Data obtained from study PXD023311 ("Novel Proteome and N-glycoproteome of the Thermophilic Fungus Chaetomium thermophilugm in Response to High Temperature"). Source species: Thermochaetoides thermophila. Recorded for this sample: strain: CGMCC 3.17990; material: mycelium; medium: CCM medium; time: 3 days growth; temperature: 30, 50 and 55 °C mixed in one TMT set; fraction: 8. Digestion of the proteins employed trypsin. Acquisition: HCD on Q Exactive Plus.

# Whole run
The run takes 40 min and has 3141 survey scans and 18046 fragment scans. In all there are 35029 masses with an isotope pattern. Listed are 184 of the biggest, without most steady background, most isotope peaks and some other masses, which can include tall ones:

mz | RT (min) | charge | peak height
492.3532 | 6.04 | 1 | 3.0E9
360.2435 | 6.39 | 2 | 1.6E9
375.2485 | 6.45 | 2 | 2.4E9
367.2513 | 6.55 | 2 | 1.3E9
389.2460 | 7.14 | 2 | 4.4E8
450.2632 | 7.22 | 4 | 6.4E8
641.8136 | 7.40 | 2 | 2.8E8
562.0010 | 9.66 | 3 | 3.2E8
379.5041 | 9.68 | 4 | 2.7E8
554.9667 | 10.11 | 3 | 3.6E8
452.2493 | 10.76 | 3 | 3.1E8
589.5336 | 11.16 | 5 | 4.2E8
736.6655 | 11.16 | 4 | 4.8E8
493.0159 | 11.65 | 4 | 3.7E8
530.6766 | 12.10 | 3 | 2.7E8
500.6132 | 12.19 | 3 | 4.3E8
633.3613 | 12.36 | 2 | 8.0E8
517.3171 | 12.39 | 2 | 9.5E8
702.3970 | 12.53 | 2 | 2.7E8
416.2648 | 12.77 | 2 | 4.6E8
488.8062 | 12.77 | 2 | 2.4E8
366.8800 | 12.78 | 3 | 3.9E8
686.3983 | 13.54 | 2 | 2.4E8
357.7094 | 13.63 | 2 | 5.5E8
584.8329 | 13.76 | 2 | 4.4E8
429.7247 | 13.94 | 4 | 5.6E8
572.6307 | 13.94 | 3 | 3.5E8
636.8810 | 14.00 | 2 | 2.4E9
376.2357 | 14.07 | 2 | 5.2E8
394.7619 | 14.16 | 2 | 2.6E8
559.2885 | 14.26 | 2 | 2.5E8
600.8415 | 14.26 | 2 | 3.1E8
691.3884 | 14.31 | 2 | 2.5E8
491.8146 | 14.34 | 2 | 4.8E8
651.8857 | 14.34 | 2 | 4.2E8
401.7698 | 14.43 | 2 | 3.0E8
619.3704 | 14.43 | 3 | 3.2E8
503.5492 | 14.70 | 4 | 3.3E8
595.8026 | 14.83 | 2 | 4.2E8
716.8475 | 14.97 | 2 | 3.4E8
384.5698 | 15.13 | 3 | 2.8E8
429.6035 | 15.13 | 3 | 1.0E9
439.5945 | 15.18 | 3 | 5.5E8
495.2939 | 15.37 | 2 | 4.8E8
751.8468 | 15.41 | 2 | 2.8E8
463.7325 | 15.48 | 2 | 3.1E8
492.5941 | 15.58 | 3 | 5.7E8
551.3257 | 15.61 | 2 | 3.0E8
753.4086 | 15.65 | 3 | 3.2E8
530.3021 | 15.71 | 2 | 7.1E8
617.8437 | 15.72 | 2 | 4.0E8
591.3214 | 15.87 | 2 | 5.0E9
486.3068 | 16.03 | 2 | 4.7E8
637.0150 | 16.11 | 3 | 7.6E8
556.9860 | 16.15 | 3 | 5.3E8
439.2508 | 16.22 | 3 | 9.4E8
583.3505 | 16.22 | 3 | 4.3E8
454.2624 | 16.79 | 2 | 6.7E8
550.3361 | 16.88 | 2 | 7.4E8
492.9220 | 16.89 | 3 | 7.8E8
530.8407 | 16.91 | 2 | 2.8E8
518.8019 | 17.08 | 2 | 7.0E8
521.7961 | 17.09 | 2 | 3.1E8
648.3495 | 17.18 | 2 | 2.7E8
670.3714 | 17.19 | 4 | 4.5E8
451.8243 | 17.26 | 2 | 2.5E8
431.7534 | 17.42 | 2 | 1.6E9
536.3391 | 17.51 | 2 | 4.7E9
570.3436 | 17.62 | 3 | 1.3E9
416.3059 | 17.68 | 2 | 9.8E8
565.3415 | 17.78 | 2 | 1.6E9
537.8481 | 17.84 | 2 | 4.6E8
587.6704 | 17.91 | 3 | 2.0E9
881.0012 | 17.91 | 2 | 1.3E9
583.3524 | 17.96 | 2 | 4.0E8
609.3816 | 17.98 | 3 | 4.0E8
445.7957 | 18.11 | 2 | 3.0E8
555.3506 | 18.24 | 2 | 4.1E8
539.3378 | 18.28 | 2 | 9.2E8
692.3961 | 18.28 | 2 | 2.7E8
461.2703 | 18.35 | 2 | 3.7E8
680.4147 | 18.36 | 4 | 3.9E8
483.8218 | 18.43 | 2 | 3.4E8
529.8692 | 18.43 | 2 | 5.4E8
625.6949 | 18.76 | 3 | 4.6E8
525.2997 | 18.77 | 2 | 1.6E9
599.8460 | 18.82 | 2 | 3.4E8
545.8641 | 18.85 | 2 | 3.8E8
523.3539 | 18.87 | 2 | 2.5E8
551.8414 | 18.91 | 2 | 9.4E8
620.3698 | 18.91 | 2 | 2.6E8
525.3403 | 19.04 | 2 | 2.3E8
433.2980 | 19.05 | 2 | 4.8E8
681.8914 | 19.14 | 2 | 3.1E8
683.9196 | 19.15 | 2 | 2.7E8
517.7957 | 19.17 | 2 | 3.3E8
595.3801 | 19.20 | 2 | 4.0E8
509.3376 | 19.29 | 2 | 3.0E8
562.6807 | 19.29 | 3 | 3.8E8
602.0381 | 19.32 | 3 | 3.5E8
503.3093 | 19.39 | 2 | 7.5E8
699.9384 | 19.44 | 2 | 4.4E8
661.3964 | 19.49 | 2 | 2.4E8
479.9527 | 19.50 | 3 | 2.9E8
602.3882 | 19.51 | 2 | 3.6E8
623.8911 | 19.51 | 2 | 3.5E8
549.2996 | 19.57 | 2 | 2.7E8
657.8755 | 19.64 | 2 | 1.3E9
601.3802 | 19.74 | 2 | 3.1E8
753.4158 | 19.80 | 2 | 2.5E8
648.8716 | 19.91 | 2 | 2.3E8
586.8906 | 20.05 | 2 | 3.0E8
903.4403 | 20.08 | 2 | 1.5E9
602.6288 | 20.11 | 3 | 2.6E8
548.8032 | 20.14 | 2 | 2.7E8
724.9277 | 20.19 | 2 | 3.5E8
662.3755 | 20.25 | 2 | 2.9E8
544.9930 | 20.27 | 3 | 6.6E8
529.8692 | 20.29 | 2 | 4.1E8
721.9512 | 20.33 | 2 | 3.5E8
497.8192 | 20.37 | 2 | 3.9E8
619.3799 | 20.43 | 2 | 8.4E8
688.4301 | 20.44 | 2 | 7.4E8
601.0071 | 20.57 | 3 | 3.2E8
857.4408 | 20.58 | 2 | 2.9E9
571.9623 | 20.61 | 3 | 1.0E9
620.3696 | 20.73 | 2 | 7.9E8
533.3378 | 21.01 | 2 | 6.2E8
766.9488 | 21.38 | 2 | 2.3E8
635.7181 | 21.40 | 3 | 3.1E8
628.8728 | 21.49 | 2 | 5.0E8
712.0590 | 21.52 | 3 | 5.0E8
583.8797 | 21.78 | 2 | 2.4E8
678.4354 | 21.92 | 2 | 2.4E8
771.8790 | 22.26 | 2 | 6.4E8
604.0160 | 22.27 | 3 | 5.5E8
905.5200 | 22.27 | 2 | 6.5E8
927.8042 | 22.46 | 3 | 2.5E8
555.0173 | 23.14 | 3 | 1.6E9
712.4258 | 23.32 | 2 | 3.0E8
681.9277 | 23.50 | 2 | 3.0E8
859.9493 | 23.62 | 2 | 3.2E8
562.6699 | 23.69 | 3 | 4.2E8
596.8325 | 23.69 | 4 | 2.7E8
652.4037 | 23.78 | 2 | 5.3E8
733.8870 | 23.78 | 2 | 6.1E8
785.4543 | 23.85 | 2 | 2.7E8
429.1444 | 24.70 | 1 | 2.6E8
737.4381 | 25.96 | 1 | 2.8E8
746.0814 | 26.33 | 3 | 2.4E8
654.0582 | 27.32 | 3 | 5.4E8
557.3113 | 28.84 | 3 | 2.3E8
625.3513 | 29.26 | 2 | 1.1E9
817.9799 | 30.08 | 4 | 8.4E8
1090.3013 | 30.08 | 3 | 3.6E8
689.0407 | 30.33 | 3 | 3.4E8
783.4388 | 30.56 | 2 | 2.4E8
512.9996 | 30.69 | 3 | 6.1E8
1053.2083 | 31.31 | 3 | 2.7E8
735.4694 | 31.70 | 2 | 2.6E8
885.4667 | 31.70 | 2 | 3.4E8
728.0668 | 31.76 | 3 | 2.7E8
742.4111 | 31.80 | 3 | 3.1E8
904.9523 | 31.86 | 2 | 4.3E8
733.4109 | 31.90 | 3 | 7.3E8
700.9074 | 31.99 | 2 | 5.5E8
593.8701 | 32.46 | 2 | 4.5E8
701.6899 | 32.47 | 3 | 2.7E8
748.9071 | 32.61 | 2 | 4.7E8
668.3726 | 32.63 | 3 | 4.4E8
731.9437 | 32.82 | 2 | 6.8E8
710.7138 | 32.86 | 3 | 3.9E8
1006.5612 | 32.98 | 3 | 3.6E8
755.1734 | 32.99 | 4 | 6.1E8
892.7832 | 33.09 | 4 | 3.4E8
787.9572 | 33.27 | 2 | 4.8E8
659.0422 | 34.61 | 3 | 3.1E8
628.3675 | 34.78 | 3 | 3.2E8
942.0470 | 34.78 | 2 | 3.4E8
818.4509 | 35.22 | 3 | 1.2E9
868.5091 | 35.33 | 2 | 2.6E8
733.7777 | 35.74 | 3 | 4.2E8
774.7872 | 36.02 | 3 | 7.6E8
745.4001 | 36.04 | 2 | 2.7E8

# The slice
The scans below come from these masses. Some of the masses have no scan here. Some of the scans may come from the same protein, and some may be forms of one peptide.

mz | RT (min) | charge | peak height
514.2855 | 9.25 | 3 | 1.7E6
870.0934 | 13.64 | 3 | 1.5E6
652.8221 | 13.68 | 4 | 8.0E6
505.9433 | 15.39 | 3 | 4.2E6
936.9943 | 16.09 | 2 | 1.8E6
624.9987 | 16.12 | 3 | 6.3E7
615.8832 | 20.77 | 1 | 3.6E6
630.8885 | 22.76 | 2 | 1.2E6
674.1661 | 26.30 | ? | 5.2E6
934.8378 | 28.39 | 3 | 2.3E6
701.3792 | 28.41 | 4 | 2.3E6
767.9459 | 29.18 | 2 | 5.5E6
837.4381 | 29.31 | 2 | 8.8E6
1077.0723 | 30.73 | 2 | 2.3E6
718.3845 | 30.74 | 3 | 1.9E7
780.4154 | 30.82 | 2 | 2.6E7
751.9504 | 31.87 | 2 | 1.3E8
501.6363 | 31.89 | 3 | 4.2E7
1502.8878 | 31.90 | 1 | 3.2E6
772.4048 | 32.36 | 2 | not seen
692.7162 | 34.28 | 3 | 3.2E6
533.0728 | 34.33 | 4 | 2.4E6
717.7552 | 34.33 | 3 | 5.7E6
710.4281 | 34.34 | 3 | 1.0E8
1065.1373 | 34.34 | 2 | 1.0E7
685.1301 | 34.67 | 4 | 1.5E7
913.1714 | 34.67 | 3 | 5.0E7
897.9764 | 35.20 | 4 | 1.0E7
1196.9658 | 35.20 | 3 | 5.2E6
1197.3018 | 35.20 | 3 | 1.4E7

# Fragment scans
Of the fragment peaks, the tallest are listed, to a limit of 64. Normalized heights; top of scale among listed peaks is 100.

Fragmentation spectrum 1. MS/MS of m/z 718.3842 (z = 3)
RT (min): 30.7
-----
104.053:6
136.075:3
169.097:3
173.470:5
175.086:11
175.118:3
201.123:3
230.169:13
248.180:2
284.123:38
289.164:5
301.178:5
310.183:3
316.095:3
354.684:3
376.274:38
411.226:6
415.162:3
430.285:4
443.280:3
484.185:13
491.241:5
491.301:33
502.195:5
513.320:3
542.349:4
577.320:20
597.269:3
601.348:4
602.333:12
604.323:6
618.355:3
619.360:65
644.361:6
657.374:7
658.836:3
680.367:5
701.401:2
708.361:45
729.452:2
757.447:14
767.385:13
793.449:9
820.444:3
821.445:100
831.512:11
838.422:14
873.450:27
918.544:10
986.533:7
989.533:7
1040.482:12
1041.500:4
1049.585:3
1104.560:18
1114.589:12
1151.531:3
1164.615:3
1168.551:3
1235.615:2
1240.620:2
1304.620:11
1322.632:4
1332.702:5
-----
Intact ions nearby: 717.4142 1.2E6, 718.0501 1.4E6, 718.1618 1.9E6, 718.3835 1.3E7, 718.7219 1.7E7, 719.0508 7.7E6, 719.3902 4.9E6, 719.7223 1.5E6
Ion assignments:
* 376.274 = y1
* 491.301 = y2
* 619.360 = y3
* 310.183 = y3++
* 831.512 = y5
* 918.544 = y6
* 1049.585 = y7
* 1164.615 = y8
* 1332.702 = y10
* 430.285 = b2
* 577.320 = b3
* 708.361 = b4
* 821.445 = b5
* 989.533 = b7
* 1104.560 = b8
* 1322.632 = b10
* 601.348 = y3-H2O
* 602.333 = y3-NH3
* 301.178 = y3-H2O++
* 701.401 = y4-NH3
* 513.320 = b3-CH4SO
* 644.361 = b4-CH4SO
* 757.447 = b5-CH4SO
* 1304.620 = b10-H2O
* 680.367 = a4
* 793.449 = a5
* 169.097 = int. PA
* 201.123 = int. SL
* 284.123 = int. PAD
* 415.162 = int. PADM
* 502.195 = int. PADMS
* 104.053 = Imm-M
* 230.169 = whole tag
Peptide matches: {"(tmt)-SLM(ox)MLPADMSLVQDK(tmt)": 0.99}

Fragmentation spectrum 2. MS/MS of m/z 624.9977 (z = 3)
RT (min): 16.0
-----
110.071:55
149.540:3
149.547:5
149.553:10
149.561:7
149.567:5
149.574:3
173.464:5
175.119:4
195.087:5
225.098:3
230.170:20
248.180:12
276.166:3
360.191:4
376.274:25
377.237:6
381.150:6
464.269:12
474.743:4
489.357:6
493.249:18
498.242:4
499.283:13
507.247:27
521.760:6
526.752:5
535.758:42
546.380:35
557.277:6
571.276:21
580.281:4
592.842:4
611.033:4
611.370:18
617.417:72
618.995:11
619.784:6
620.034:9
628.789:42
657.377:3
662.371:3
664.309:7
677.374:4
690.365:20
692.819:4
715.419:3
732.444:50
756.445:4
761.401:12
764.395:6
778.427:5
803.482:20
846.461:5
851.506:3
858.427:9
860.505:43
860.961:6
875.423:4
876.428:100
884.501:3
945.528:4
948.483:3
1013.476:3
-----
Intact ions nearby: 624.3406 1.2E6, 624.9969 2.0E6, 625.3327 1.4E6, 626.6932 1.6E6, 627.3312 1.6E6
Ion assignments:
* 376.274 = y1
* 489.357 = y2
* 546.380 = y3
* 617.417 = y4
* 732.444 = y5
* 803.482 = y6
* 860.505 = y7
* 499.283 = y8++
* 377.237 = b1
* 464.269 = b2
* 690.365 = b4
* 761.401 = b5
* 876.428 = b6
* 507.247 = b7++
* 535.758 = b8++
* 571.276 = b9++
* 628.789 = b10++
* 664.309 = b11++
* 692.819 = b12++
* 715.419 = y5-NH3
* 498.242 = b7-H2O++
* 526.752 = b8-H2O++
* 619.784 = b10-H2O++
* 662.371 = a4
* 618.995 = precursor-H2O+++
* 195.087 = int. HG
* 381.150 = int. ADHG
* 110.071 = Imm-H
* 230.170 = whole tag
Peptide matches: {"(tmt)-FSPEADHGAN(deam)AGLK(tmt)": 0.99}

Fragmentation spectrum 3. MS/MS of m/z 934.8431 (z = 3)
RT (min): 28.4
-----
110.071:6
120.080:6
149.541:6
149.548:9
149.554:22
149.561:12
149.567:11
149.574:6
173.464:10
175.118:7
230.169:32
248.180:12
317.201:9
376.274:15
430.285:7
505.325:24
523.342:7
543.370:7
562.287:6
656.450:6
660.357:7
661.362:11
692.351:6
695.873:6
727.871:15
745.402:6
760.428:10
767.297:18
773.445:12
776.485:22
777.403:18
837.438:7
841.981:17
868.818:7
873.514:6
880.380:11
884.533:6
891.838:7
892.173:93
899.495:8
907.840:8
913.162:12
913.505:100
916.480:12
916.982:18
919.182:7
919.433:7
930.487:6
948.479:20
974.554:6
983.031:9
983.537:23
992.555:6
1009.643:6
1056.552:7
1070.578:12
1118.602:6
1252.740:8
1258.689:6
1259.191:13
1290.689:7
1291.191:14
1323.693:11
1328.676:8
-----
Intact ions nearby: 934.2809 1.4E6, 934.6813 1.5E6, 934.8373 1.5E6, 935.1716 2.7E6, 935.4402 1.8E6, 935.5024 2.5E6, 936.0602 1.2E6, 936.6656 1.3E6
Ion assignments:
* 376.274 = y1
* 523.342 = y2
* 1009.643 = y4
* 505.325 = y4++
* 1252.740 = y6
* 841.981 = y10++
* 899.495 = y11++
* 983.537 = y13++
* 317.201 = b1
* 430.285 = b2
* 837.438 = b5
* 660.357 = b4-CH4SO
* 773.445 = b5-CH4SO
* 916.480 = b6-H2O
* 1056.552 = b8-CH4SO
* 913.505 = precursor-CH4SO+++
* 120.080 = Imm-F
* 230.169 = whole tag
Peptide matches: {"(tmt)-SLM(ox)M(ox)LPADMSLVQDK(tmt)EFK(tmt)": 0.90}

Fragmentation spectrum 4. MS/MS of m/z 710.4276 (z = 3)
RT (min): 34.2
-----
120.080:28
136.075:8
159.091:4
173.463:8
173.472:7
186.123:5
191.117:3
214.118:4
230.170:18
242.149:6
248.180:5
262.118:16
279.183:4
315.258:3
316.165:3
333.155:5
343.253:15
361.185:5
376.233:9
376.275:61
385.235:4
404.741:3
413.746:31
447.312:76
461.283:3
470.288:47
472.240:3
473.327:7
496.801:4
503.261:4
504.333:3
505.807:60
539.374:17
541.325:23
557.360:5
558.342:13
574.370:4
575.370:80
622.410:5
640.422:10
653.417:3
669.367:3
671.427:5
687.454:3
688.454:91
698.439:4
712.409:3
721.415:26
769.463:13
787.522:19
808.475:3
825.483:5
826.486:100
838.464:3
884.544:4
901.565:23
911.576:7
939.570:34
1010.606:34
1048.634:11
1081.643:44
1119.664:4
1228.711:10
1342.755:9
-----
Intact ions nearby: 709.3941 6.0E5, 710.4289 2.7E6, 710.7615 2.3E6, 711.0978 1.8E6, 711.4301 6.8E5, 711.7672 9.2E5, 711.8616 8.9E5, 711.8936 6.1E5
Ion assignments:
* 376.275 = y1
* 447.312 = y2
* 575.370 = y3
* 688.454 = y4
* 787.522 = y5
* 901.565 = y6
* 1048.634 = y7
* 1119.664 = y8
* 343.253 = b1
* 539.374 = b3
* 640.422 = b4
* 769.463 = b5
* 826.486 = b6
* 939.570 = b7
* 1010.606 = b8
* 1081.643 = b9
* 1228.711 = b10
* 1342.755 = b11
* 557.360 = y3-H2O
* 558.342 = y3-NH3
* 671.427 = y4-NH3
* 884.544 = y6-NH3
* 622.410 = b4-H2O
* 808.475 = b6-H2O
* 315.258 = a1
* 911.576 = a7
* 186.123 = int. NV-CO
* 214.118 = int. NV
* 242.149 = int. LQ
* 262.118 = int. FN
* 333.155 = int. AFN
* 361.185 = int. FNV
* 120.080 = Imm-F
* 230.170 = whole tag
Peptide matches: {"(tmt)-LPVTEGLAAFNVLQAK(tmt)": 0.99}

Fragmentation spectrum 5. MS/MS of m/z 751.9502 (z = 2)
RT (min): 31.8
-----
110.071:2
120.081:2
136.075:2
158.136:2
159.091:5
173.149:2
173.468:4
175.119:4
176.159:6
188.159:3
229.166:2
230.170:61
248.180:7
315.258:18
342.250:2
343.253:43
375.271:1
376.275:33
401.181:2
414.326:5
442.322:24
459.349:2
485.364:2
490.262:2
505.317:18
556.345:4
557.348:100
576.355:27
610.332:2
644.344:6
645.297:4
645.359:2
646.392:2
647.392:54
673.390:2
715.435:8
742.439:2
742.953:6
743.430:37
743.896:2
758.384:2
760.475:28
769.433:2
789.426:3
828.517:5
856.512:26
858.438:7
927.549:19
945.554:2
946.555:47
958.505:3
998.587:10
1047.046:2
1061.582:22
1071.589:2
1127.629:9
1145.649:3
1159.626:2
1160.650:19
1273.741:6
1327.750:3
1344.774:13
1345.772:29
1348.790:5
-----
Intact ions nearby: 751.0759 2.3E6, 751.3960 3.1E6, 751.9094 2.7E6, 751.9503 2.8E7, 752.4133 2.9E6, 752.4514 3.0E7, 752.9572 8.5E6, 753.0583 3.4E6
Ion assignments:
* 376.275 = y1
* 505.317 = y2
* 576.355 = y3
* 647.392 = y4
* 760.475 = y5
* 946.555 = y6
* 1061.582 = y7
* 1160.650 = y8
* 343.253 = b1
* 442.322 = b2
* 557.348 = b3
* 743.430 = b4
* 856.512 = b5
* 927.549 = b6
* 998.587 = b7
* 1127.629 = b8
* 315.258 = a1
* 414.326 = a2
* 715.435 = a4
* 828.517 = a5
* 742.953 = precursor-H2O++
* 401.181 = int. VDW
* 159.091 = Imm-W
* 230.170 = whole tag
Peptide matches: {"(tmt)-LVDWIAAEK(tmt)": 0.99}

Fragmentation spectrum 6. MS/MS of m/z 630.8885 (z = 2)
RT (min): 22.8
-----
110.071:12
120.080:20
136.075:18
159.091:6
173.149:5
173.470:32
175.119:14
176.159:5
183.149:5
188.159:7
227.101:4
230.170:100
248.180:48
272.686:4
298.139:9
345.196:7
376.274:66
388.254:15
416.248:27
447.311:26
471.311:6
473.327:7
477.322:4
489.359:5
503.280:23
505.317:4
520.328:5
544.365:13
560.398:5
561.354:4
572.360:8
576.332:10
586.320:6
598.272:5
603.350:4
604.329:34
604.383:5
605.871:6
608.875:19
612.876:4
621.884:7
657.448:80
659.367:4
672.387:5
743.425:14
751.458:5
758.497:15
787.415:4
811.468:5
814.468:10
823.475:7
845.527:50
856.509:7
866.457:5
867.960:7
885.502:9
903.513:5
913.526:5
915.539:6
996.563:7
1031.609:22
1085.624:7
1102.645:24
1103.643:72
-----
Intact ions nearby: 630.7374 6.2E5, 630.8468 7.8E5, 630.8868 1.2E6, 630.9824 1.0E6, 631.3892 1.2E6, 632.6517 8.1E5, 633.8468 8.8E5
Ion assignments:
* 376.274 = y1
* 447.311 = y2
* 560.398 = y3
* 657.448 = y4
* 758.497 = y5
* 845.527 = y6
* 416.248 = b1
* 503.280 = b2
* 604.329 = b3
* 814.468 = b5
* 885.502 = b6
* 586.320 = b3-H2O
* 388.254 = a1
* 576.332 = a3
* 621.884 = precursor-H2O++
* 159.091 = Imm-W
* 230.170 = whole tag
Peptide matches: {"(tmt)-WSTPLAK(tmt)": 0.99}

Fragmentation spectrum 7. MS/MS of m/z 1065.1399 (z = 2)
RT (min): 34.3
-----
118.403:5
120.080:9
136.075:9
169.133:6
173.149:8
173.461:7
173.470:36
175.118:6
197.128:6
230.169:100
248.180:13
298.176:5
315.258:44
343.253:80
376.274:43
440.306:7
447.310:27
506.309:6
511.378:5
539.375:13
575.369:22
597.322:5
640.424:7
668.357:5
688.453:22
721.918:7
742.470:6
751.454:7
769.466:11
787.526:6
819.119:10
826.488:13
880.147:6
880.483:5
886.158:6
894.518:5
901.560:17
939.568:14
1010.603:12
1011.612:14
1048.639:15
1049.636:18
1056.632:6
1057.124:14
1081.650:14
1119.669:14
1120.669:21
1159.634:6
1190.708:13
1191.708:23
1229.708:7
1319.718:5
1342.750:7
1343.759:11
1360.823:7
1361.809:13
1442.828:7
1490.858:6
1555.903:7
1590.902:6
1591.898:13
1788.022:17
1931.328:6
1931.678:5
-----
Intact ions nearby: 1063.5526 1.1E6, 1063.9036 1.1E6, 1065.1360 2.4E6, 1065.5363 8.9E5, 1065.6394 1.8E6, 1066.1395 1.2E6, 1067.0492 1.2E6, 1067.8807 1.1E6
Same neutral mass as scan 4, in a different charge state and at about the same time. The peaks in common include that scan's y1, y2, y3, y4, y5, y6, y7 and y8.
Ion assignments:
* 376.274 = y1
* 447.310 = y2
* 575.369 = y3
* 688.453 = y4
* 787.526 = y5
* 901.560 = y6
* 1048.639 = y7
* 1119.669 = y8
* 1190.708 = y9
* 1360.823 = y11
* 1590.902 = y13
* 343.253 = b1
* 440.306 = b2
* 539.375 = b3
* 640.424 = b4
* 769.466 = b5
* 826.488 = b6
* 939.568 = b7
* 1010.603 = b8
* 1081.650 = b9
* 1342.750 = b11
* 751.454 = b5-H2O
* 315.258 = a1
* 511.378 = a3
* 1056.632 = precursor-NH3++
* 169.133 = int. PV-CO
* 197.128 = int. PV
* 298.176 = int. PVT
* 597.322 = int. PVTEGL
* 120.080 = Imm-F
* 230.169 = whole tag
* 1011.612 = b8 13C
* 1049.636 = y7 13C
Peptide matches: {"(tmt)-LPVTEGLAAFNVLQAK(tmt)": 0.99}

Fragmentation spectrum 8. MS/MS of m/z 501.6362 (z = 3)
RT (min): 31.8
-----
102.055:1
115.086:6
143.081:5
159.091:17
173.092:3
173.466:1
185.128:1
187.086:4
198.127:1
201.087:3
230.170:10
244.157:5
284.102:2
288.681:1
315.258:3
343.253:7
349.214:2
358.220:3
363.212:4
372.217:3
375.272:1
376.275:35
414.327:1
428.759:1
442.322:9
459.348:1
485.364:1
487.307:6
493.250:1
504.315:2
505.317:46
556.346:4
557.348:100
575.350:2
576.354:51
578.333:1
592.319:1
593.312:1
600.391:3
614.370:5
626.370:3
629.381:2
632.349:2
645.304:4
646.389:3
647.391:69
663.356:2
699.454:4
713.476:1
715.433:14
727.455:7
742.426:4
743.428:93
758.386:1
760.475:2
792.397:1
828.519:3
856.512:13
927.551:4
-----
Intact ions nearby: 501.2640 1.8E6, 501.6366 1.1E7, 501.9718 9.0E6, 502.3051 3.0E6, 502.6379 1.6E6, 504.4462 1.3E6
Same neutral mass as scan 5, in a different charge state and at about the same time. Shared peaks include that scan's b4, b5, b6, y1, y2, y3, y4 and y5.
Ion assignments:
* 376.275 = y1
* 505.317 = y2
* 576.354 = y3
* 288.681 = y3++
* 647.391 = y4
* 760.475 = y5
* 343.253 = b1
* 442.322 = b2
* 557.348 = b3
* 743.428 = b4
* 856.512 = b5
* 927.551 = b6
* 487.307 = y2-H2O
* 244.157 = y2-H2O++
* 629.381 = y4-H2O
* 315.258 = a1
* 414.327 = a2
* 715.433 = a4
* 828.519 = a5
* 115.086 = int. AA-CO
* 143.081 = int. AA
* 173.092 = int. AE-CO
* 185.128 = int. IA
* 201.087 = int. AE
* 102.055 = Imm-E
* 159.091 = Imm-W
* 230.170 = whole tag
Peptide matches: {"(tmt)-LVDWIAAEK(tmt)": 0.99}

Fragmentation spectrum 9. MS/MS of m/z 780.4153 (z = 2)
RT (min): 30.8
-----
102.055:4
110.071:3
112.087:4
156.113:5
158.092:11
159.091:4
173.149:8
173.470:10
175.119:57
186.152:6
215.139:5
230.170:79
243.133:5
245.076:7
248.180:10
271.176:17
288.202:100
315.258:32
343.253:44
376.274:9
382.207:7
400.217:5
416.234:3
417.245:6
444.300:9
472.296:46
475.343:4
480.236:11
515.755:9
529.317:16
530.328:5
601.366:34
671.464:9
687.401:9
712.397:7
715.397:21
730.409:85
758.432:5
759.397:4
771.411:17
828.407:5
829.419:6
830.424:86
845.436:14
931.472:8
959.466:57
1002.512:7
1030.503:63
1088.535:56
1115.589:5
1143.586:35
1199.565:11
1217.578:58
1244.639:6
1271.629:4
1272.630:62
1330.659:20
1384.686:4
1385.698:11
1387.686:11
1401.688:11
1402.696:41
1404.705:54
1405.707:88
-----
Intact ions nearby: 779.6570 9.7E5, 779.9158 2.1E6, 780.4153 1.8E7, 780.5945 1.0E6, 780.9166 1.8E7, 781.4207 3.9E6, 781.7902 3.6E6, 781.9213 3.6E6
Ion assignments:
* 175.119 = y1
* 288.202 = y2
* 417.245 = y3
* 530.328 = y4
* 601.366 = y5
* 730.409 = y6
* 845.436 = y7
* 1088.535 = y9
* 1217.578 = y10
* 343.253 = b1
* 472.296 = b2
* 529.317 = b3
* 715.397 = b4
* 830.424 = b5
* 959.466 = b6
* 1030.503 = b7
* 1143.586 = b8
* 1272.630 = b9
* 158.092 = y1-NH3
* 271.176 = y2-NH3
* 400.217 = y3-NH3
* 712.397 = y6-H2O
* 828.407 = y7-NH3
* 1199.565 = y10-H2O
* 315.258 = a1
* 444.300 = a2
* 687.401 = a4
* 931.472 = a6
* 1002.512 = a7
* 1115.589 = a8
* 1244.639 = a9
* 771.411 = precursor-H2O++
* 215.139 = int. LE-CO
* 243.133 = int. LE
* 245.076 = int. DE
* 102.055 = Imm-E
* 112.087 = Imm-R-NH3
* 159.091 = Imm-W
* 230.170 = whole tag
Peptide matches: {"(tmt)-IEGWDEALELR": 0.99}

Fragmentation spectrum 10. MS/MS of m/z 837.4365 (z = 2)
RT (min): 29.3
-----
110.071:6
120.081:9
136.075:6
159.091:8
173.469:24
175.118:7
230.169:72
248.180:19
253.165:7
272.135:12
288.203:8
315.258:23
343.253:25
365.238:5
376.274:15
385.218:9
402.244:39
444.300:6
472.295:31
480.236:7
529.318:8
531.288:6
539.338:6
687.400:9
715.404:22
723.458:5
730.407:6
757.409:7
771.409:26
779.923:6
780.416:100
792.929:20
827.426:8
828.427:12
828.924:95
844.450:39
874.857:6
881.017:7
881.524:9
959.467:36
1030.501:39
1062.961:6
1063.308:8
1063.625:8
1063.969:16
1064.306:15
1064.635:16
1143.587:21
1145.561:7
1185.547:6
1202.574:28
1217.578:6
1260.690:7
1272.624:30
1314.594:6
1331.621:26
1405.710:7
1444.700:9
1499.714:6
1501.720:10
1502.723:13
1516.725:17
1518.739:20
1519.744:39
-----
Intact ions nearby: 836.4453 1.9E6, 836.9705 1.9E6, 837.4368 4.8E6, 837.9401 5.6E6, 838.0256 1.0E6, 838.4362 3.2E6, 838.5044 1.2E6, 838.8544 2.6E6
Compared with scan 9, the neutral mass is about 114.04 Da heavier. Recurring here: scan 9's b1, b2, b3, b6, b7, b8 and b9. Shifted by that mass: that scan's y2 to 402.244 (y3 here), y3 to 531.288 (y4 here), y6 to 844.450 (y7 here), y9 to 1202.574 (y10 here), y10 to 1331.621 (y11 here).
Ion assignments:
* 402.244 = y3
* 531.288 = y4
* 844.450 = y7
* 1145.561 = y9
* 1202.574 = y10
* 1331.621 = y11
* 343.253 = b1
* 472.295 = b2
* 529.318 = b3
* 959.467 = b6
* 1030.501 = b7
* 1143.587 = b8
* 1272.624 = b9
* 771.409 = b11++
* 272.135 = y2-NH3
* 385.218 = y3-NH3
* 827.426 = y7-NH3
* 1185.547 = y10-NH3
* 1314.594 = y11-NH3
* 315.258 = a1
* 444.300 = a2
* 828.427 = precursor-H2O++
* 828.924 = precursor-NH3++
* 159.091 = Imm-W
* 230.169 = whole tag
Peptide matches: {"(tmt)-IEGWDEALELRN": 0.99}

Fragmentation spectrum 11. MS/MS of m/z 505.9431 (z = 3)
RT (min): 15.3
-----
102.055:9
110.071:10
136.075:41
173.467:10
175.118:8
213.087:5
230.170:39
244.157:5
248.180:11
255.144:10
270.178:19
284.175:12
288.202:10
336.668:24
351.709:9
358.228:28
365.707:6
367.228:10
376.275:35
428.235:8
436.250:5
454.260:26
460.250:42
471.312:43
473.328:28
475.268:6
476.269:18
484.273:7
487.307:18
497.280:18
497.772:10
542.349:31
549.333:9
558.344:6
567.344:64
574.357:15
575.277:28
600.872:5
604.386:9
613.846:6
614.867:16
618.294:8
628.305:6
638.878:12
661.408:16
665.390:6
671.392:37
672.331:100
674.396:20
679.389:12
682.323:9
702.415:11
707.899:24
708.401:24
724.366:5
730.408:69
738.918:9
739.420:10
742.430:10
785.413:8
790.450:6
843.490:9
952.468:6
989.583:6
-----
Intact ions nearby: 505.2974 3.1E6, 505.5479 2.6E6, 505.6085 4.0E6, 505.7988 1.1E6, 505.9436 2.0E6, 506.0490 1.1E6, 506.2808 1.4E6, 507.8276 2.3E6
Ion assignments:
* 175.118 = y1
* 460.250 = y4
* 575.277 = y5
* 672.331 = y6
* 336.668 = y6++
* 785.413 = y7
* 367.228 = b1
* 454.260 = b2
* 567.344 = b3
* 284.175 = b3++
* 730.408 = b4
* 365.707 = b4++
* 843.490 = b5
* 255.144 = y2-NH3
* 436.250 = b2-H2O
* 549.333 = b3-H2O
* 702.415 = a4
* 213.087 = int. PD
* 110.071 = Imm-H
* 136.075 = Imm-Y
* 230.170 = whole tag
Peptide matches: {"(tmt)-HSLYLPDSTPR selected as M+1": 0.99}

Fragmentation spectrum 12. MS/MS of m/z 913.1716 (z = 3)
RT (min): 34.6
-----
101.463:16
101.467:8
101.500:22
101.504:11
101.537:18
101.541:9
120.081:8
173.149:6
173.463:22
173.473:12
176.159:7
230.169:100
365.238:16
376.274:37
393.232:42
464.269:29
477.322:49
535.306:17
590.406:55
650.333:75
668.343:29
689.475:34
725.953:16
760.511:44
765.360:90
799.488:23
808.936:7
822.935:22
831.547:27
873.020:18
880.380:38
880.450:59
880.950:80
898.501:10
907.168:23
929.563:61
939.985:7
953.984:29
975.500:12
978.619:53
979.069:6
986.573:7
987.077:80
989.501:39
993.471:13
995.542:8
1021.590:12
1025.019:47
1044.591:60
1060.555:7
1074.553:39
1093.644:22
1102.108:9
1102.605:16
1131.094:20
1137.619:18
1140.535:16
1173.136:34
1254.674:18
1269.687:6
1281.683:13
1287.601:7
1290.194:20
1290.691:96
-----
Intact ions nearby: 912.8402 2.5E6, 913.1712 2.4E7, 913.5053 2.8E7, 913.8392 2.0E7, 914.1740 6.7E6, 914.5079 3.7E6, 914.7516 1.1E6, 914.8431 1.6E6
Ion assignments:
* 376.274 = y1
* 477.322 = y2
* 590.406 = y3
* 689.475 = y4
* 760.511 = y5
* 831.547 = y6
* 978.619 = y7
* 1093.644 = y8
* 725.953 = y9++
* 799.488 = y10++
* 873.020 = y11++
* 929.563 = y12++
* 987.077 = y13++
* 1044.591 = y14++
* 1102.108 = y15++
* 1137.619 = y16++
* 1173.136 = y17++
* 393.232 = b1
* 464.269 = b2
* 535.306 = b3
* 650.333 = b4
* 765.360 = b5
* 880.380 = b6
* 993.471 = b7
* 1140.535 = b8
* 1287.601 = b9
* 822.935 = b10++
* 880.450 = b11++
* 953.984 = b12++
* 989.501 = b13++
* 1025.019 = b14++
* 1074.553 = b15++
* 1131.094 = b16++
* 365.238 = a1
* 907.168 = precursor-H2O+++
* 120.081 = Imm-F
* 230.169 = whole tag
* 880.950 = b11++ 13C
* 1102.605 = y15++ 13C
Peptide matches: {"(tmt)-YAADN(deam)DLFFK(tmt)DFAAVITK(tmt)": 0.99}

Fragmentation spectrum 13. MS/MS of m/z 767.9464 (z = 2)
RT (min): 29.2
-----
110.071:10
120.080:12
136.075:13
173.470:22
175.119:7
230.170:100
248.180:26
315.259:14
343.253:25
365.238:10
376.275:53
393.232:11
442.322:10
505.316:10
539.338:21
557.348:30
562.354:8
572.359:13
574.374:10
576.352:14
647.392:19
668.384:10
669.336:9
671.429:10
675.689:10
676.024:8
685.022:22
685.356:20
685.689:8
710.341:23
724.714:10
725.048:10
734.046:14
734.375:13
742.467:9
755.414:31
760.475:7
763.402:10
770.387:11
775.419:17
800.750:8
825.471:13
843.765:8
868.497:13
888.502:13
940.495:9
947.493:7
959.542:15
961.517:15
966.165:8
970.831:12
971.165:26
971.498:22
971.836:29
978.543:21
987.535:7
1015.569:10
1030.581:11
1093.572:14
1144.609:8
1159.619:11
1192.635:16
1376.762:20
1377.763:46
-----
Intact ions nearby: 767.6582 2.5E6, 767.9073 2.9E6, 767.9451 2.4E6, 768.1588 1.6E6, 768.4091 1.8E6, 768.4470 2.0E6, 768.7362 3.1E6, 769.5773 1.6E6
Relative to scan 8, this peptide measures about 31.99 Da heavier. The peaks in common include that scan's b1, b2, b3, y1, y2, y3, y4 and y5. Shifted by that mass: that scan's b4 to 775.419, b5 to 888.502, b6 to 959.542.
Ion assignments:
* 376.275 = y1
* 505.316 = y2
* 576.352 = y3
* 647.392 = y4
* 760.475 = y5
* 978.543 = y6
* 1093.572 = y7
* 1192.635 = y8
* 343.253 = b1
* 442.322 = b2
* 557.348 = b3
* 775.419 = b4
* 888.502 = b5
* 959.542 = b6
* 1030.581 = b7
* 1159.619 = b8
* 742.467 = y5-H2O
* 961.517 = y6-NH3
* 539.338 = b3-H2O
* 315.259 = a1
* 230.170 = whole tag
Peptide matches: {"(tmt)-LVDW(diox)IAAEK(tmt)": 0.90}

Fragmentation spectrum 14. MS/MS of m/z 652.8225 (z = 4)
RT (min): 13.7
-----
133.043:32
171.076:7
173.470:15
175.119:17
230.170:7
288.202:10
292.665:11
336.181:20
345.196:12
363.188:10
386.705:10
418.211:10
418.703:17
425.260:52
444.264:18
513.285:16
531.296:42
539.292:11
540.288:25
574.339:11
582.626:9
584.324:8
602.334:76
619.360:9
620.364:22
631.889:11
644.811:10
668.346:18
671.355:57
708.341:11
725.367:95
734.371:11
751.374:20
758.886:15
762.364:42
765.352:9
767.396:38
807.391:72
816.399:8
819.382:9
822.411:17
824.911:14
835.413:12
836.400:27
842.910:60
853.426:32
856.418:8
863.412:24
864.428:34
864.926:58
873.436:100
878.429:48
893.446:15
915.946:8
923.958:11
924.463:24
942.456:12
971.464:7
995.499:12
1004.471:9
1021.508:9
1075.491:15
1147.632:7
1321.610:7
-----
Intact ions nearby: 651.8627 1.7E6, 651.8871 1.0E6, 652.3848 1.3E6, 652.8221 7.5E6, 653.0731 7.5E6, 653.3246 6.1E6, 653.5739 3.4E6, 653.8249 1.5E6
Ion assignments:
* 175.119 = y1
* 288.202 = y2
* 425.260 = y3
* 540.288 = y4
* 668.346 = y5
* 725.367 = y6
* 363.188 = y6++
* 853.426 = y7
* 924.463 = y8
* 995.499 = y9
* 767.396 = y14++
* 824.911 = y15++
* 873.436 = y16++
* 582.626 = y16+++
* 923.958 = y17++
* 345.196 = b1
* 444.264 = b2
* 531.296 = b3
* 602.334 = b4
* 762.364 = b5
* 863.412 = b6
* 1075.491 = b8
* 644.811 = b10++
* 807.391 = b13++
* 842.910 = b14++
* 878.429 = b15++
* 942.456 = b16++
* 708.341 = y6-NH3
* 835.413 = y7-H2O
* 836.400 = y7-NH3
* 418.211 = y7-H2O++
* 418.703 = y7-NH3++
* 758.886 = y14-NH3++
* 816.399 = y15-NH3++
* 864.428 = y16-H2O++
* 864.926 = y16-NH3++
* 513.285 = b3-H2O
* 584.324 = b4-H2O
* 574.339 = a4
* 734.371 = a5
* 539.292 = int. PDGRL
* 133.043 = Imm-C(cam)
* 230.170 = whole tag
Peptide matches: {"(tmt)-DVSAC(cam)TPDGRLPDAAQGQDHLR": 0.99}

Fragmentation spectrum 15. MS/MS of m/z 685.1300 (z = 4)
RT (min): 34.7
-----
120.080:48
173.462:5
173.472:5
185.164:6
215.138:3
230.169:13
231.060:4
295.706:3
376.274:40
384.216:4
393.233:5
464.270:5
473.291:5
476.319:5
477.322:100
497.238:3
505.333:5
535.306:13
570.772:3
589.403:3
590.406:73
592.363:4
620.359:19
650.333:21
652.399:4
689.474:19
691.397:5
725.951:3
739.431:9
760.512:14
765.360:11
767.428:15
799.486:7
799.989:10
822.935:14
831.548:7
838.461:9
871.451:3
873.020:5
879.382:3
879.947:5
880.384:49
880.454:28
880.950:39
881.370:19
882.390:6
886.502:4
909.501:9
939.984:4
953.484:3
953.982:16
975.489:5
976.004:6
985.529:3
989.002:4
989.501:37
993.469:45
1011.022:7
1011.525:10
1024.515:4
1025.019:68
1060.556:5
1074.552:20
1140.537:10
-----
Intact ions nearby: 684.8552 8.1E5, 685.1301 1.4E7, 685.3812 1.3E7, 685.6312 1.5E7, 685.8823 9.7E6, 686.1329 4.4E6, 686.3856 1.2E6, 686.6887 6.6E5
Same neutral mass as scan 12, at another charge and at about the same time. Recurring here: scan 12's y2, y3, y4, y5, y6, y9++, y10++ and y11++.
Ion assignments:
* 376.274 = y1
* 477.322 = y2
* 590.406 = y3
* 295.706 = y3++
* 689.474 = y4
* 760.512 = y5
* 831.548 = y6
* 725.951 = y9++
* 799.486 = y10++
* 873.020 = y11++
* 393.233 = b1
* 464.270 = b2
* 535.306 = b3
* 650.333 = b4
* 765.360 = b5
* 880.384 = b6
* 993.469 = b7
* 1140.537 = b8
* 822.935 = b10++
* 880.454 = b11++
* 953.982 = b12++
* 989.501 = b13++
* 1025.019 = b14++
* 1074.552 = b15++
* 871.451 = b11-H2O++
* 215.138 = int. IT
* 231.060 = int. DN(deam)
* 473.291 = int. K(tmt)D
* 505.333 = int. FK(tmt)
* 620.359 = int. FK(tmt)D
* 652.399 = int. FFK(tmt)
* 691.397 = int. K(tmt)DFA
* 767.428 = int. FFK(tmt)D
* 120.080 = Imm-F
* 230.169 = whole tag
* 799.989 = y10++ 13C
* 880.950 = b11++ 13C
Peptide matches: {"(tmt)-YAADN(deam)DLFFK(tmt)DFAAVITK(tmt)": 0.99}

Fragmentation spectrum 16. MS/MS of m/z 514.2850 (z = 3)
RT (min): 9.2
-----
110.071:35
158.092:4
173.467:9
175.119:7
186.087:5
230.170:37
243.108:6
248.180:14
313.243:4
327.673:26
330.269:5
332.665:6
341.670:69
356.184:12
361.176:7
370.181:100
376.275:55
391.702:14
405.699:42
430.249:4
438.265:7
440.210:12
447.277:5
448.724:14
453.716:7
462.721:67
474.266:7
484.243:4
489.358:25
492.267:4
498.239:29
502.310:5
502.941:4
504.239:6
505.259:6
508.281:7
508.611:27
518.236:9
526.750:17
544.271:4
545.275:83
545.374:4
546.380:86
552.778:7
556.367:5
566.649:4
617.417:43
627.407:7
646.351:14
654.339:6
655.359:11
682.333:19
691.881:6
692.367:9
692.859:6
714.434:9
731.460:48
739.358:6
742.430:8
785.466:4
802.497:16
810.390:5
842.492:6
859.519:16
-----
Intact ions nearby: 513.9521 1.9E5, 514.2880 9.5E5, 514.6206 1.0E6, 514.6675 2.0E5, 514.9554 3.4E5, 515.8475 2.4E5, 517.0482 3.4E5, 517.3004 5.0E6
Relative to scan 2, this peptide measures about 332.14 Da lighter. The peaks in common include scan 2's y1, y2, y3 and y4. Shifted by that mass, divided by the ion's charge: scan 2's b10++ to 462.721 (b7++ here), b11++ to 498.239 (b8++ here), b12++ to 526.750 (b9++ here).
Ion assignments:
* 376.275 = y1
* 489.358 = y2
* 546.380 = y3
* 617.417 = y4
* 731.460 = y5
* 802.497 = y6
* 859.519 = y7
* 430.249 = b2
* 545.275 = b3
* 682.333 = b4
* 341.670 = b4++
* 739.358 = b5
* 370.181 = b5++
* 810.390 = b6
* 405.699 = b6++
* 462.721 = b7++
* 498.239 = b8++
* 526.750 = b9++
* 714.434 = y5-NH3
* 785.466 = y6-NH3
* 842.492 = y7-NH3
* 332.665 = b4-H2O++
* 361.176 = b5-H2O++
* 453.716 = b7-H2O++
* 518.236 = b9-NH3++
* 654.339 = a4
* 508.281 = precursor-H2O+++
* 508.611 = precursor-NH3+++
* 158.092 = int. AN-CO
* 186.087 = int. AN
* 243.108 = int. GAN
* 110.071 = Imm-H
* 230.170 = whole tag
Peptide matches: {"(tmt)-EADHGANAGLK(tmt)": 0.99}

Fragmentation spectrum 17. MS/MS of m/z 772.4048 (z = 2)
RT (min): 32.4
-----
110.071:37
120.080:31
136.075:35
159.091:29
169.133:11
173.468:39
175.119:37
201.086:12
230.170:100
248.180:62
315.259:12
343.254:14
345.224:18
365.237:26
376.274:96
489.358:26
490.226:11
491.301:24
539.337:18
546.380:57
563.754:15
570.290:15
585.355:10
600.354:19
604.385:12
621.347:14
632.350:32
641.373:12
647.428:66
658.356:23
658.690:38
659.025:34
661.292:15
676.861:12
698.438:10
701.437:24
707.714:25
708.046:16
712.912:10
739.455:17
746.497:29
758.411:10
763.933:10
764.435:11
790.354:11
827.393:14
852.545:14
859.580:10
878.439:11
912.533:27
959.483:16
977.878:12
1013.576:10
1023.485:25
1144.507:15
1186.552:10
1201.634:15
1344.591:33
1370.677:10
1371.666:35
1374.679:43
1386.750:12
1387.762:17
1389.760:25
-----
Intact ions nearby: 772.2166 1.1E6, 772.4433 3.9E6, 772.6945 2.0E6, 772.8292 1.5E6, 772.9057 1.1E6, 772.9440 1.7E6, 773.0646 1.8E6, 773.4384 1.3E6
Ion assignments: nothing assigned
Peptide matches: no reliable match
Seems to contain ions of: (tmt)-LNQLVDTVWAR (2+), giving y1 175.119, b3 585.355, y5 632.350, b4 698.438, b6 912.533, y10 1201.634

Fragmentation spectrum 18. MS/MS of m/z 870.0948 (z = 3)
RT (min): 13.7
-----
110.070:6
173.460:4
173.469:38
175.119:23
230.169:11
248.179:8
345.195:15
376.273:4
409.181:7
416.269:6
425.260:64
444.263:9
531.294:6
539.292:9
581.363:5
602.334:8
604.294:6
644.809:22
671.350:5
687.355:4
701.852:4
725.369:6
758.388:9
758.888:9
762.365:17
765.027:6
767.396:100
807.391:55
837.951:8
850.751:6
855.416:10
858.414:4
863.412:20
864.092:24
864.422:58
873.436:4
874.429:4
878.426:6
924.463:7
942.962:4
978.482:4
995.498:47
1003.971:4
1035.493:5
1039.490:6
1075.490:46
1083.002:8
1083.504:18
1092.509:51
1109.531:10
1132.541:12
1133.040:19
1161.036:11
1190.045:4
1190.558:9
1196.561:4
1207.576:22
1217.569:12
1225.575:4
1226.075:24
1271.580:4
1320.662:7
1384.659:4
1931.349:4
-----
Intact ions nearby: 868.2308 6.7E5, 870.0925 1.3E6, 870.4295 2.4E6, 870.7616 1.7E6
Same neutral mass as scan 14, at another charge and at about the same time. The peaks in common include that scan's b15++, y1, y3, y6, y8, y9, y14++ and y16++.
Ion assignments:
* 175.119 = y1
* 425.260 = y3
* 725.369 = y6
* 924.463 = y8
* 995.498 = y9
* 1207.576 = y11
* 604.294 = y11++
* 1320.662 = y12
* 767.396 = y14++
* 873.436 = y16++
* 1003.971 = y18++
* 1039.490 = y19++
* 1083.002 = y20++
* 1132.541 = y21++
* 345.195 = b1
* 444.263 = b2
* 531.294 = b3
* 602.334 = b4
* 762.365 = b5
* 863.412 = b6
* 1075.490 = b8
* 644.809 = b10++
* 807.391 = b13++
* 878.426 = b15++
* 1092.509 = b19++
* 1161.036 = b20++
* 1217.569 = b21++
* 978.482 = y9-NH3
* 1190.558 = y11-NH3
* 758.388 = y14-H2O++
* 758.888 = y14-NH3++
* 1271.580 = b10-NH3
* 1384.659 = b11-NH3
* 1083.504 = b19-H2O++
* 416.269 = a2
* 864.092 = precursor-H2O+++
* 864.422 = precursor-NH3+++
* 539.292 = int. PDGRL
* 110.070 = Imm-H
* 230.169 = whole tag
* 1133.040 = y21++ 13C
Peptide matches: {"(tmt)-DVSAC(cam)TPDGRLPDAAQGQDHLR": 0.99}

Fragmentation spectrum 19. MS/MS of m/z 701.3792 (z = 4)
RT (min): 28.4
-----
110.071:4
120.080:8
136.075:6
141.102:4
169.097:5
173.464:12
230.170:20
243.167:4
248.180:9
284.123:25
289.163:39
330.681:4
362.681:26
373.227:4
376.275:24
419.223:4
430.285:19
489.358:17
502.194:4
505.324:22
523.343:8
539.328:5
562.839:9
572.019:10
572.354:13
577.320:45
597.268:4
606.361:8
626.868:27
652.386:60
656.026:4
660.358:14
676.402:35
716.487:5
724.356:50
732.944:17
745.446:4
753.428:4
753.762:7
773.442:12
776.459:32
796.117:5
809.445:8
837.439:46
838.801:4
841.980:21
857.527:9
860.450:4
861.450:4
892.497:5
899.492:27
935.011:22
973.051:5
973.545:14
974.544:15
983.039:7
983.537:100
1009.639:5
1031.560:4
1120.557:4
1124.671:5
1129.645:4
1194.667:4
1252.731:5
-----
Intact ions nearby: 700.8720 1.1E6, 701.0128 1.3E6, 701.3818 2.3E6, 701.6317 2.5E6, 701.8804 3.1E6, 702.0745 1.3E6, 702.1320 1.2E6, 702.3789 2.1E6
The same neutral mass as scan 3, at another charge and at about the same time. The peaks in common include that scan's y1, y2, y4, y4++, y6, y10++, y11++ and y13++.
Ion assignments:
* 376.275 = y1
* 523.343 = y2
* 652.386 = y3
* 1009.639 = y4
* 505.324 = y4++
* 1124.671 = y5
* 562.839 = y5++
* 1252.731 = y6
* 626.868 = y6++
* 676.402 = y7++
* 732.944 = y8++
* 776.459 = y9++
* 841.980 = y10++
* 899.492 = y11++
* 935.011 = y12++
* 983.537 = y13++
* 656.026 = y13+++
* 430.285 = b2
* 577.320 = b3
* 724.356 = b4
* 837.439 = b5
* 1120.557 = b8
* 1031.560 = y14-NH3++
* 660.358 = b4-CH4SO
* 773.442 = b5-CH4SO
* 809.445 = a5
* 141.102 = int. PA-CO
* 169.097 = int. PA
* 284.123 = int. PAD
* 502.194 = int. PADMS
* 120.080 = Imm-F
* 230.170 = whole tag
Peptide matches: {"(tmt)-SLM(ox)M(ox)LPADMSLVQDK(tmt)EFK(tmt)": 0.99}

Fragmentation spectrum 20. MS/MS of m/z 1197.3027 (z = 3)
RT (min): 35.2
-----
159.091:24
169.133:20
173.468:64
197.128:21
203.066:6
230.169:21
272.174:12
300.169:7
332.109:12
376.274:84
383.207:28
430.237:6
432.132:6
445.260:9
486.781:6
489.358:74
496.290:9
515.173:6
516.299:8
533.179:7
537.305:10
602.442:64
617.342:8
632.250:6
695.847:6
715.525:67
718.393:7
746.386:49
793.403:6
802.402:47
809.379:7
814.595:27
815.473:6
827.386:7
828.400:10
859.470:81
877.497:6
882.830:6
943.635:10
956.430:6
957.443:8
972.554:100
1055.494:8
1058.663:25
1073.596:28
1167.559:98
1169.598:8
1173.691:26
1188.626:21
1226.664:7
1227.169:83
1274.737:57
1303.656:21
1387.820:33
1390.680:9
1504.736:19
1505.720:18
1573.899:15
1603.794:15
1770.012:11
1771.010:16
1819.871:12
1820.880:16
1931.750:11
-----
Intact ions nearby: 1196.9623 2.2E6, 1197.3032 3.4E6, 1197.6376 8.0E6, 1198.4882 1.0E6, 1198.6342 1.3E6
Ion assignments:
* 376.274 = y1
* 489.358 = y2
* 602.442 = y3
* 715.525 = y4
* 814.595 = y5
* 943.635 = y6
* 1058.663 = y7
* 1173.691 = y8
* 1274.737 = y9
* 1387.820 = y10
* 1573.899 = y11
* 1770.012 = y13
* 516.299 = b3
* 617.342 = b4
* 746.386 = b5
* 859.470 = b6
* 972.554 = b7
* 1073.596 = b8
* 1188.626 = b9
* 1303.656 = b10
* 1390.680 = b11
* 1504.736 = b12
* 1603.794 = b13
* 1819.871 = b15
* 718.393 = a5
* 169.133 = int. PV-CO
* 197.128 = int. PV
* 203.066 = int. DS
* 272.174 = int. WL-CO
* 300.169 = int. WL
* 332.109 = int. TDD
* 383.207 = int. PVW
* 432.132 = int. DDSN
* 496.290 = int. PVWL
* 159.091 = Imm-W
* 230.169 = whole tag
* 1771.010 = y13 13C
* 1820.880 = b15 13C
Peptide matches: {"(tmt)-TGQTELLTDDSNVSEPVWLTDDEVLLLK(tmt) selected as M+1": 0.99}

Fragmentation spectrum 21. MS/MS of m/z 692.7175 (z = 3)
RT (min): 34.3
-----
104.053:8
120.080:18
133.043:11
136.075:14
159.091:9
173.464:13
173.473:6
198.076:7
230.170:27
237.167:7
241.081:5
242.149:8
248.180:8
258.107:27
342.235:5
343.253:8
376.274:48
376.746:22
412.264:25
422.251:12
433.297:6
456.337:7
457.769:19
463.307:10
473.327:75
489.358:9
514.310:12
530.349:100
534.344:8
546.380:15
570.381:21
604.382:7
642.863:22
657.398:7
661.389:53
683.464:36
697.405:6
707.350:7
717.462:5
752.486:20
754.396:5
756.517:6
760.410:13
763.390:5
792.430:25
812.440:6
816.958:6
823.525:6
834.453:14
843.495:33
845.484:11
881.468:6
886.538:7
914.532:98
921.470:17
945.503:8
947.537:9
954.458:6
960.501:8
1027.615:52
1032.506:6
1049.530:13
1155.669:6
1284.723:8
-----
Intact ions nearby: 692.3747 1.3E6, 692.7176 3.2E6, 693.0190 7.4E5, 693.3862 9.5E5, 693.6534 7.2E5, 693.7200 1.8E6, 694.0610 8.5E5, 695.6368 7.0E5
Ion assignments:
* 376.274 = y1
* 473.327 = y2
* 237.167 = y2++
* 530.349 = y3
* 661.389 = y4
* 792.430 = y5
* 921.470 = y6
* 1049.530 = y7
* 343.253 = b1
* 456.337 = b2
* 570.381 = b4
* 683.464 = b5
* 843.495 = b6
* 914.532 = b7
* 1027.615 = b8
* 1155.669 = b9
* 1284.723 = b10
* 1032.506 = y7-NH3
* 886.538 = a7
* 242.149 = int. IQ
* 258.107 = int. QE
* 104.053 = Imm-M
* 133.043 = Imm-C(cam)
* 230.170 = whole tag
Peptide matches: {"(tmt)-IIGGIC(cam)AIQEMMGPK(tmt)": 0.99}

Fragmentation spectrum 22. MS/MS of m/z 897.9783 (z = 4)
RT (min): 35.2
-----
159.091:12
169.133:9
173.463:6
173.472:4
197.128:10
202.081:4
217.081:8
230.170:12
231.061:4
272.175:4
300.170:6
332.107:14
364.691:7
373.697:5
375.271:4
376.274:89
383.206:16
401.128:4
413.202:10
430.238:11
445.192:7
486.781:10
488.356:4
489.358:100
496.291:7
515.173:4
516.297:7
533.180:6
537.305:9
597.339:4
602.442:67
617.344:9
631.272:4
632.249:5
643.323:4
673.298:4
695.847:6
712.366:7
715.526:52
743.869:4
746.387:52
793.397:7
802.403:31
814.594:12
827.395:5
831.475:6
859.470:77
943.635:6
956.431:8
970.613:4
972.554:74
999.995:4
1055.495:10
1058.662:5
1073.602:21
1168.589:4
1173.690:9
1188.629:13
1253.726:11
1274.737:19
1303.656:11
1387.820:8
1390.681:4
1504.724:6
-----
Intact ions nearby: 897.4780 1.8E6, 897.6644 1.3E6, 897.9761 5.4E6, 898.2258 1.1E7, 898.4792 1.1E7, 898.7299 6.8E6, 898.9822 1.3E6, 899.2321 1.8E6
Ion assignments:
* 376.274 = y1
* 489.358 = y2
* 602.442 = y3
* 715.526 = y4
* 814.594 = y5
* 943.635 = y6
* 1058.662 = y7
* 1173.690 = y8
* 1274.737 = y9
* 1387.820 = y10
* 516.297 = b3
* 617.344 = b4
* 746.387 = b5
* 859.470 = b6
* 972.554 = b7
* 1073.602 = b8
* 1188.629 = b9
* 1303.656 = b10
* 1390.681 = b11
* 1504.724 = b12
* 831.475 = a6
* 169.133 = int. PV-CO
* 197.128 = int. PV
* 202.081 = int. SN
* 217.081 = int. TD
* 231.061 = int. DD
* 272.175 = int. WL-CO
* 300.170 = int. WL
* 332.107 = int. TDD
* 383.206 = int. PVW
* 413.202 = int. VSEP
* 445.192 = int. LTDD
* 496.291 = int. PVWL
* 597.339 = int. PVWLT
* 712.366 = int. PVWLTD
* 159.091 = Imm-W
* 230.170 = whole tag
Peptide matches: {"(tmt)-TGQTELLTDDSNVSEPVWLTDDEVLLLK(tmt)": 0.99}

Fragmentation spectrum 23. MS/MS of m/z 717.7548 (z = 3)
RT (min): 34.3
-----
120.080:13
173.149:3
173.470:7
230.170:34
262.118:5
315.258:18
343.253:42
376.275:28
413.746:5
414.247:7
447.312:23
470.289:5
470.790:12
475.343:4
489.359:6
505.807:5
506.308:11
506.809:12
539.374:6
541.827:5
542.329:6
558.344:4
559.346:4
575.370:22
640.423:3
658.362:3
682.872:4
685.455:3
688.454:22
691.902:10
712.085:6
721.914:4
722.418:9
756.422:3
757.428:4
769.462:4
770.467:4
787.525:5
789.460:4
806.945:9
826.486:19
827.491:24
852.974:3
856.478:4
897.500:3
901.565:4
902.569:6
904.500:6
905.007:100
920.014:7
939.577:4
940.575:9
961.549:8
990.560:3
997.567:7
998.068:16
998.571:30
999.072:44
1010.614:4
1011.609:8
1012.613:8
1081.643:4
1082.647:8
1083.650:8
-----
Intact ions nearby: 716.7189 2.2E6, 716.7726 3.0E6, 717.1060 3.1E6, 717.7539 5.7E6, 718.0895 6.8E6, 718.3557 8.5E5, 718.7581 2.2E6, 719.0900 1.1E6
Ion assignments: nothing assigned
Peptide matches: unknown

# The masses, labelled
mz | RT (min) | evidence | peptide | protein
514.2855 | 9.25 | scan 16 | (tmt)-EADHGANAGLK(tmt) | Peroxidase (G0SBM7)
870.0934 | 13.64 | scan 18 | (tmt)-DVSAC(cam)TPDGRLPDAAQGQDHLR | Peroxidase (G0SBM7)
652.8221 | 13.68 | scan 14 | (tmt)-DVSAC(cam)TPDGRLPDAAQGQDHLR | Peroxidase (G0SBM7)
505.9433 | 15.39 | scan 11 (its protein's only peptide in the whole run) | (tmt)-HSLYLPDSTPR selected as M+1 | Protein arginine methyltransferase NDUFAF7 (G0SFH9) (rests on one peptide)
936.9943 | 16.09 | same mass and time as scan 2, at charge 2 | (tmt)-FSPEADHGAN(deam)AGLK(tmt) | Peroxidase (G0SBM7)
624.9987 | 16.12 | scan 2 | (tmt)-FSPEADHGAN(deam)AGLK(tmt) | Peroxidase (G0SBM7)
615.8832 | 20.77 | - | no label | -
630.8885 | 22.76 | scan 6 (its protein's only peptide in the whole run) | (tmt)-WSTPLAK(tmt) | Protein arginine methyltransferase NDUFAF7 (G0SFH9) (rests on one peptide)
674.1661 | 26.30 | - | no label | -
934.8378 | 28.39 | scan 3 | (tmt)-SLM(ox)M(ox)LPADMSLVQDK(tmt)EFK(tmt) | Peroxidase (G0SBM7)
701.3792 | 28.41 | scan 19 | (tmt)-SLM(ox)M(ox)LPADMSLVQDK(tmt)EFK(tmt) | Peroxidase (G0SBM7)
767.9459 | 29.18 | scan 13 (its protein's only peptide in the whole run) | (tmt)-LVDW(diox)IAAEK(tmt) | Putative pyridoxal phosphate binding protein (G0RZJ0) (rests on one peptide)
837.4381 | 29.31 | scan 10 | (tmt)-IEGWDEALELRN | DUF833 domain-containing protein (G0S968)
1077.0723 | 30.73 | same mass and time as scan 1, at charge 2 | (tmt)-SLM(ox)MLPADMSLVQDK(tmt) | Peroxidase (G0SBM7)
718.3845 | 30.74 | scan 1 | (tmt)-SLM(ox)MLPADMSLVQDK(tmt) | Peroxidase (G0SBM7)
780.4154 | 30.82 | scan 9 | (tmt)-IEGWDEALELR | DUF833 domain-containing protein (G0S968)
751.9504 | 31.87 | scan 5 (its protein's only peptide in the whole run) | (tmt)-LVDWIAAEK(tmt) | Putative pyridoxal phosphate binding protein (G0RZJ0) (rests on one peptide)
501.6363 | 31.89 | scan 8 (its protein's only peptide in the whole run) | (tmt)-LVDWIAAEK(tmt) | Putative pyridoxal phosphate binding protein (G0RZJ0) (rests on one peptide)
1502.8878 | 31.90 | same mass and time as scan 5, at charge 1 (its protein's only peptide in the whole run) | (tmt)-LVDWIAAEK(tmt) | Putative pyridoxal phosphate binding protein (G0RZJ0) (rests on one peptide)
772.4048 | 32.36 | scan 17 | no label | -
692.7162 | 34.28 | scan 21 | (tmt)-IIGGIC(cam)AIQEMMGPK(tmt) | Peroxidase (G0SBM7)
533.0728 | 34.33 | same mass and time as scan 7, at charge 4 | (tmt)-LPVTEGLAAFNVLQAK(tmt) | Chromatin modification-related protein EAF6 (G0SCB7)
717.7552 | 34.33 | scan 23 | no label | -
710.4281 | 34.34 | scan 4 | (tmt)-LPVTEGLAAFNVLQAK(tmt) | Chromatin modification-related protein EAF6 (G0SCB7)
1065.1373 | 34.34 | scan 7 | (tmt)-LPVTEGLAAFNVLQAK(tmt) | Chromatin modification-related protein EAF6 (G0SCB7)
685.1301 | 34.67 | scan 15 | (tmt)-YAADN(deam)DLFFK(tmt)DFAAVITK(tmt) | Peroxidase (G0SBM7)
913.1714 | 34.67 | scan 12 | (tmt)-YAADN(deam)DLFFK(tmt)DFAAVITK(tmt) | Peroxidase (G0SBM7)
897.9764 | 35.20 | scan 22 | (tmt)-TGQTELLTDDSNVSEPVWLTDDEVLLLK(tmt) | Chromatin modification-related protein EAF6 (G0SCB7)
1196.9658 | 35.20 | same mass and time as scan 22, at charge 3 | (tmt)-TGQTELLTDDSNVSEPVWLTDDEVLLLK(tmt) | Chromatin modification-related protein EAF6 (G0SCB7)
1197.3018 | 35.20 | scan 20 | (tmt)-TGQTELLTDDSNVSEPVWLTDDEVLLLK(tmt) selected as M+1 | Chromatin modification-related protein EAF6 (G0SCB7)

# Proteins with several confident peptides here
- Scans 1, 2, 3, 12, 14, 15, 16, 18, 19 and 21: 7 peptides of Peroxidase (CTHT_0054130, G0SBM7, Chaetomium thermophilum). These scans cover residues 137-150, 173-187, 198-219, 293-310 and 316-333 of its 355 residues.
- Scans 4, 7, 20 and 22: 2 peptides of Chromatin modification-related protein EAF6 (CTHT_0056650, G0SCB7, Chaetomium thermophilum). These scans cover residues 253-280 and 840-855 of its 908 residues.
- Scans 6 and 11: 2 peptides of Protein arginine methyltransferase NDUFAF7 (CTHT_0070890, G0SFH9, Chaetomium thermophilum). These scans cover residues 100-106 and 375-385 of its 575 residues.
- Scans 9 and 10: 2 peptides of DUF833 domain-containing protein (CTHT_0044750, G0S968, Chaetomium thermophilum). These scans cover residues 358-369 of its 369 residues.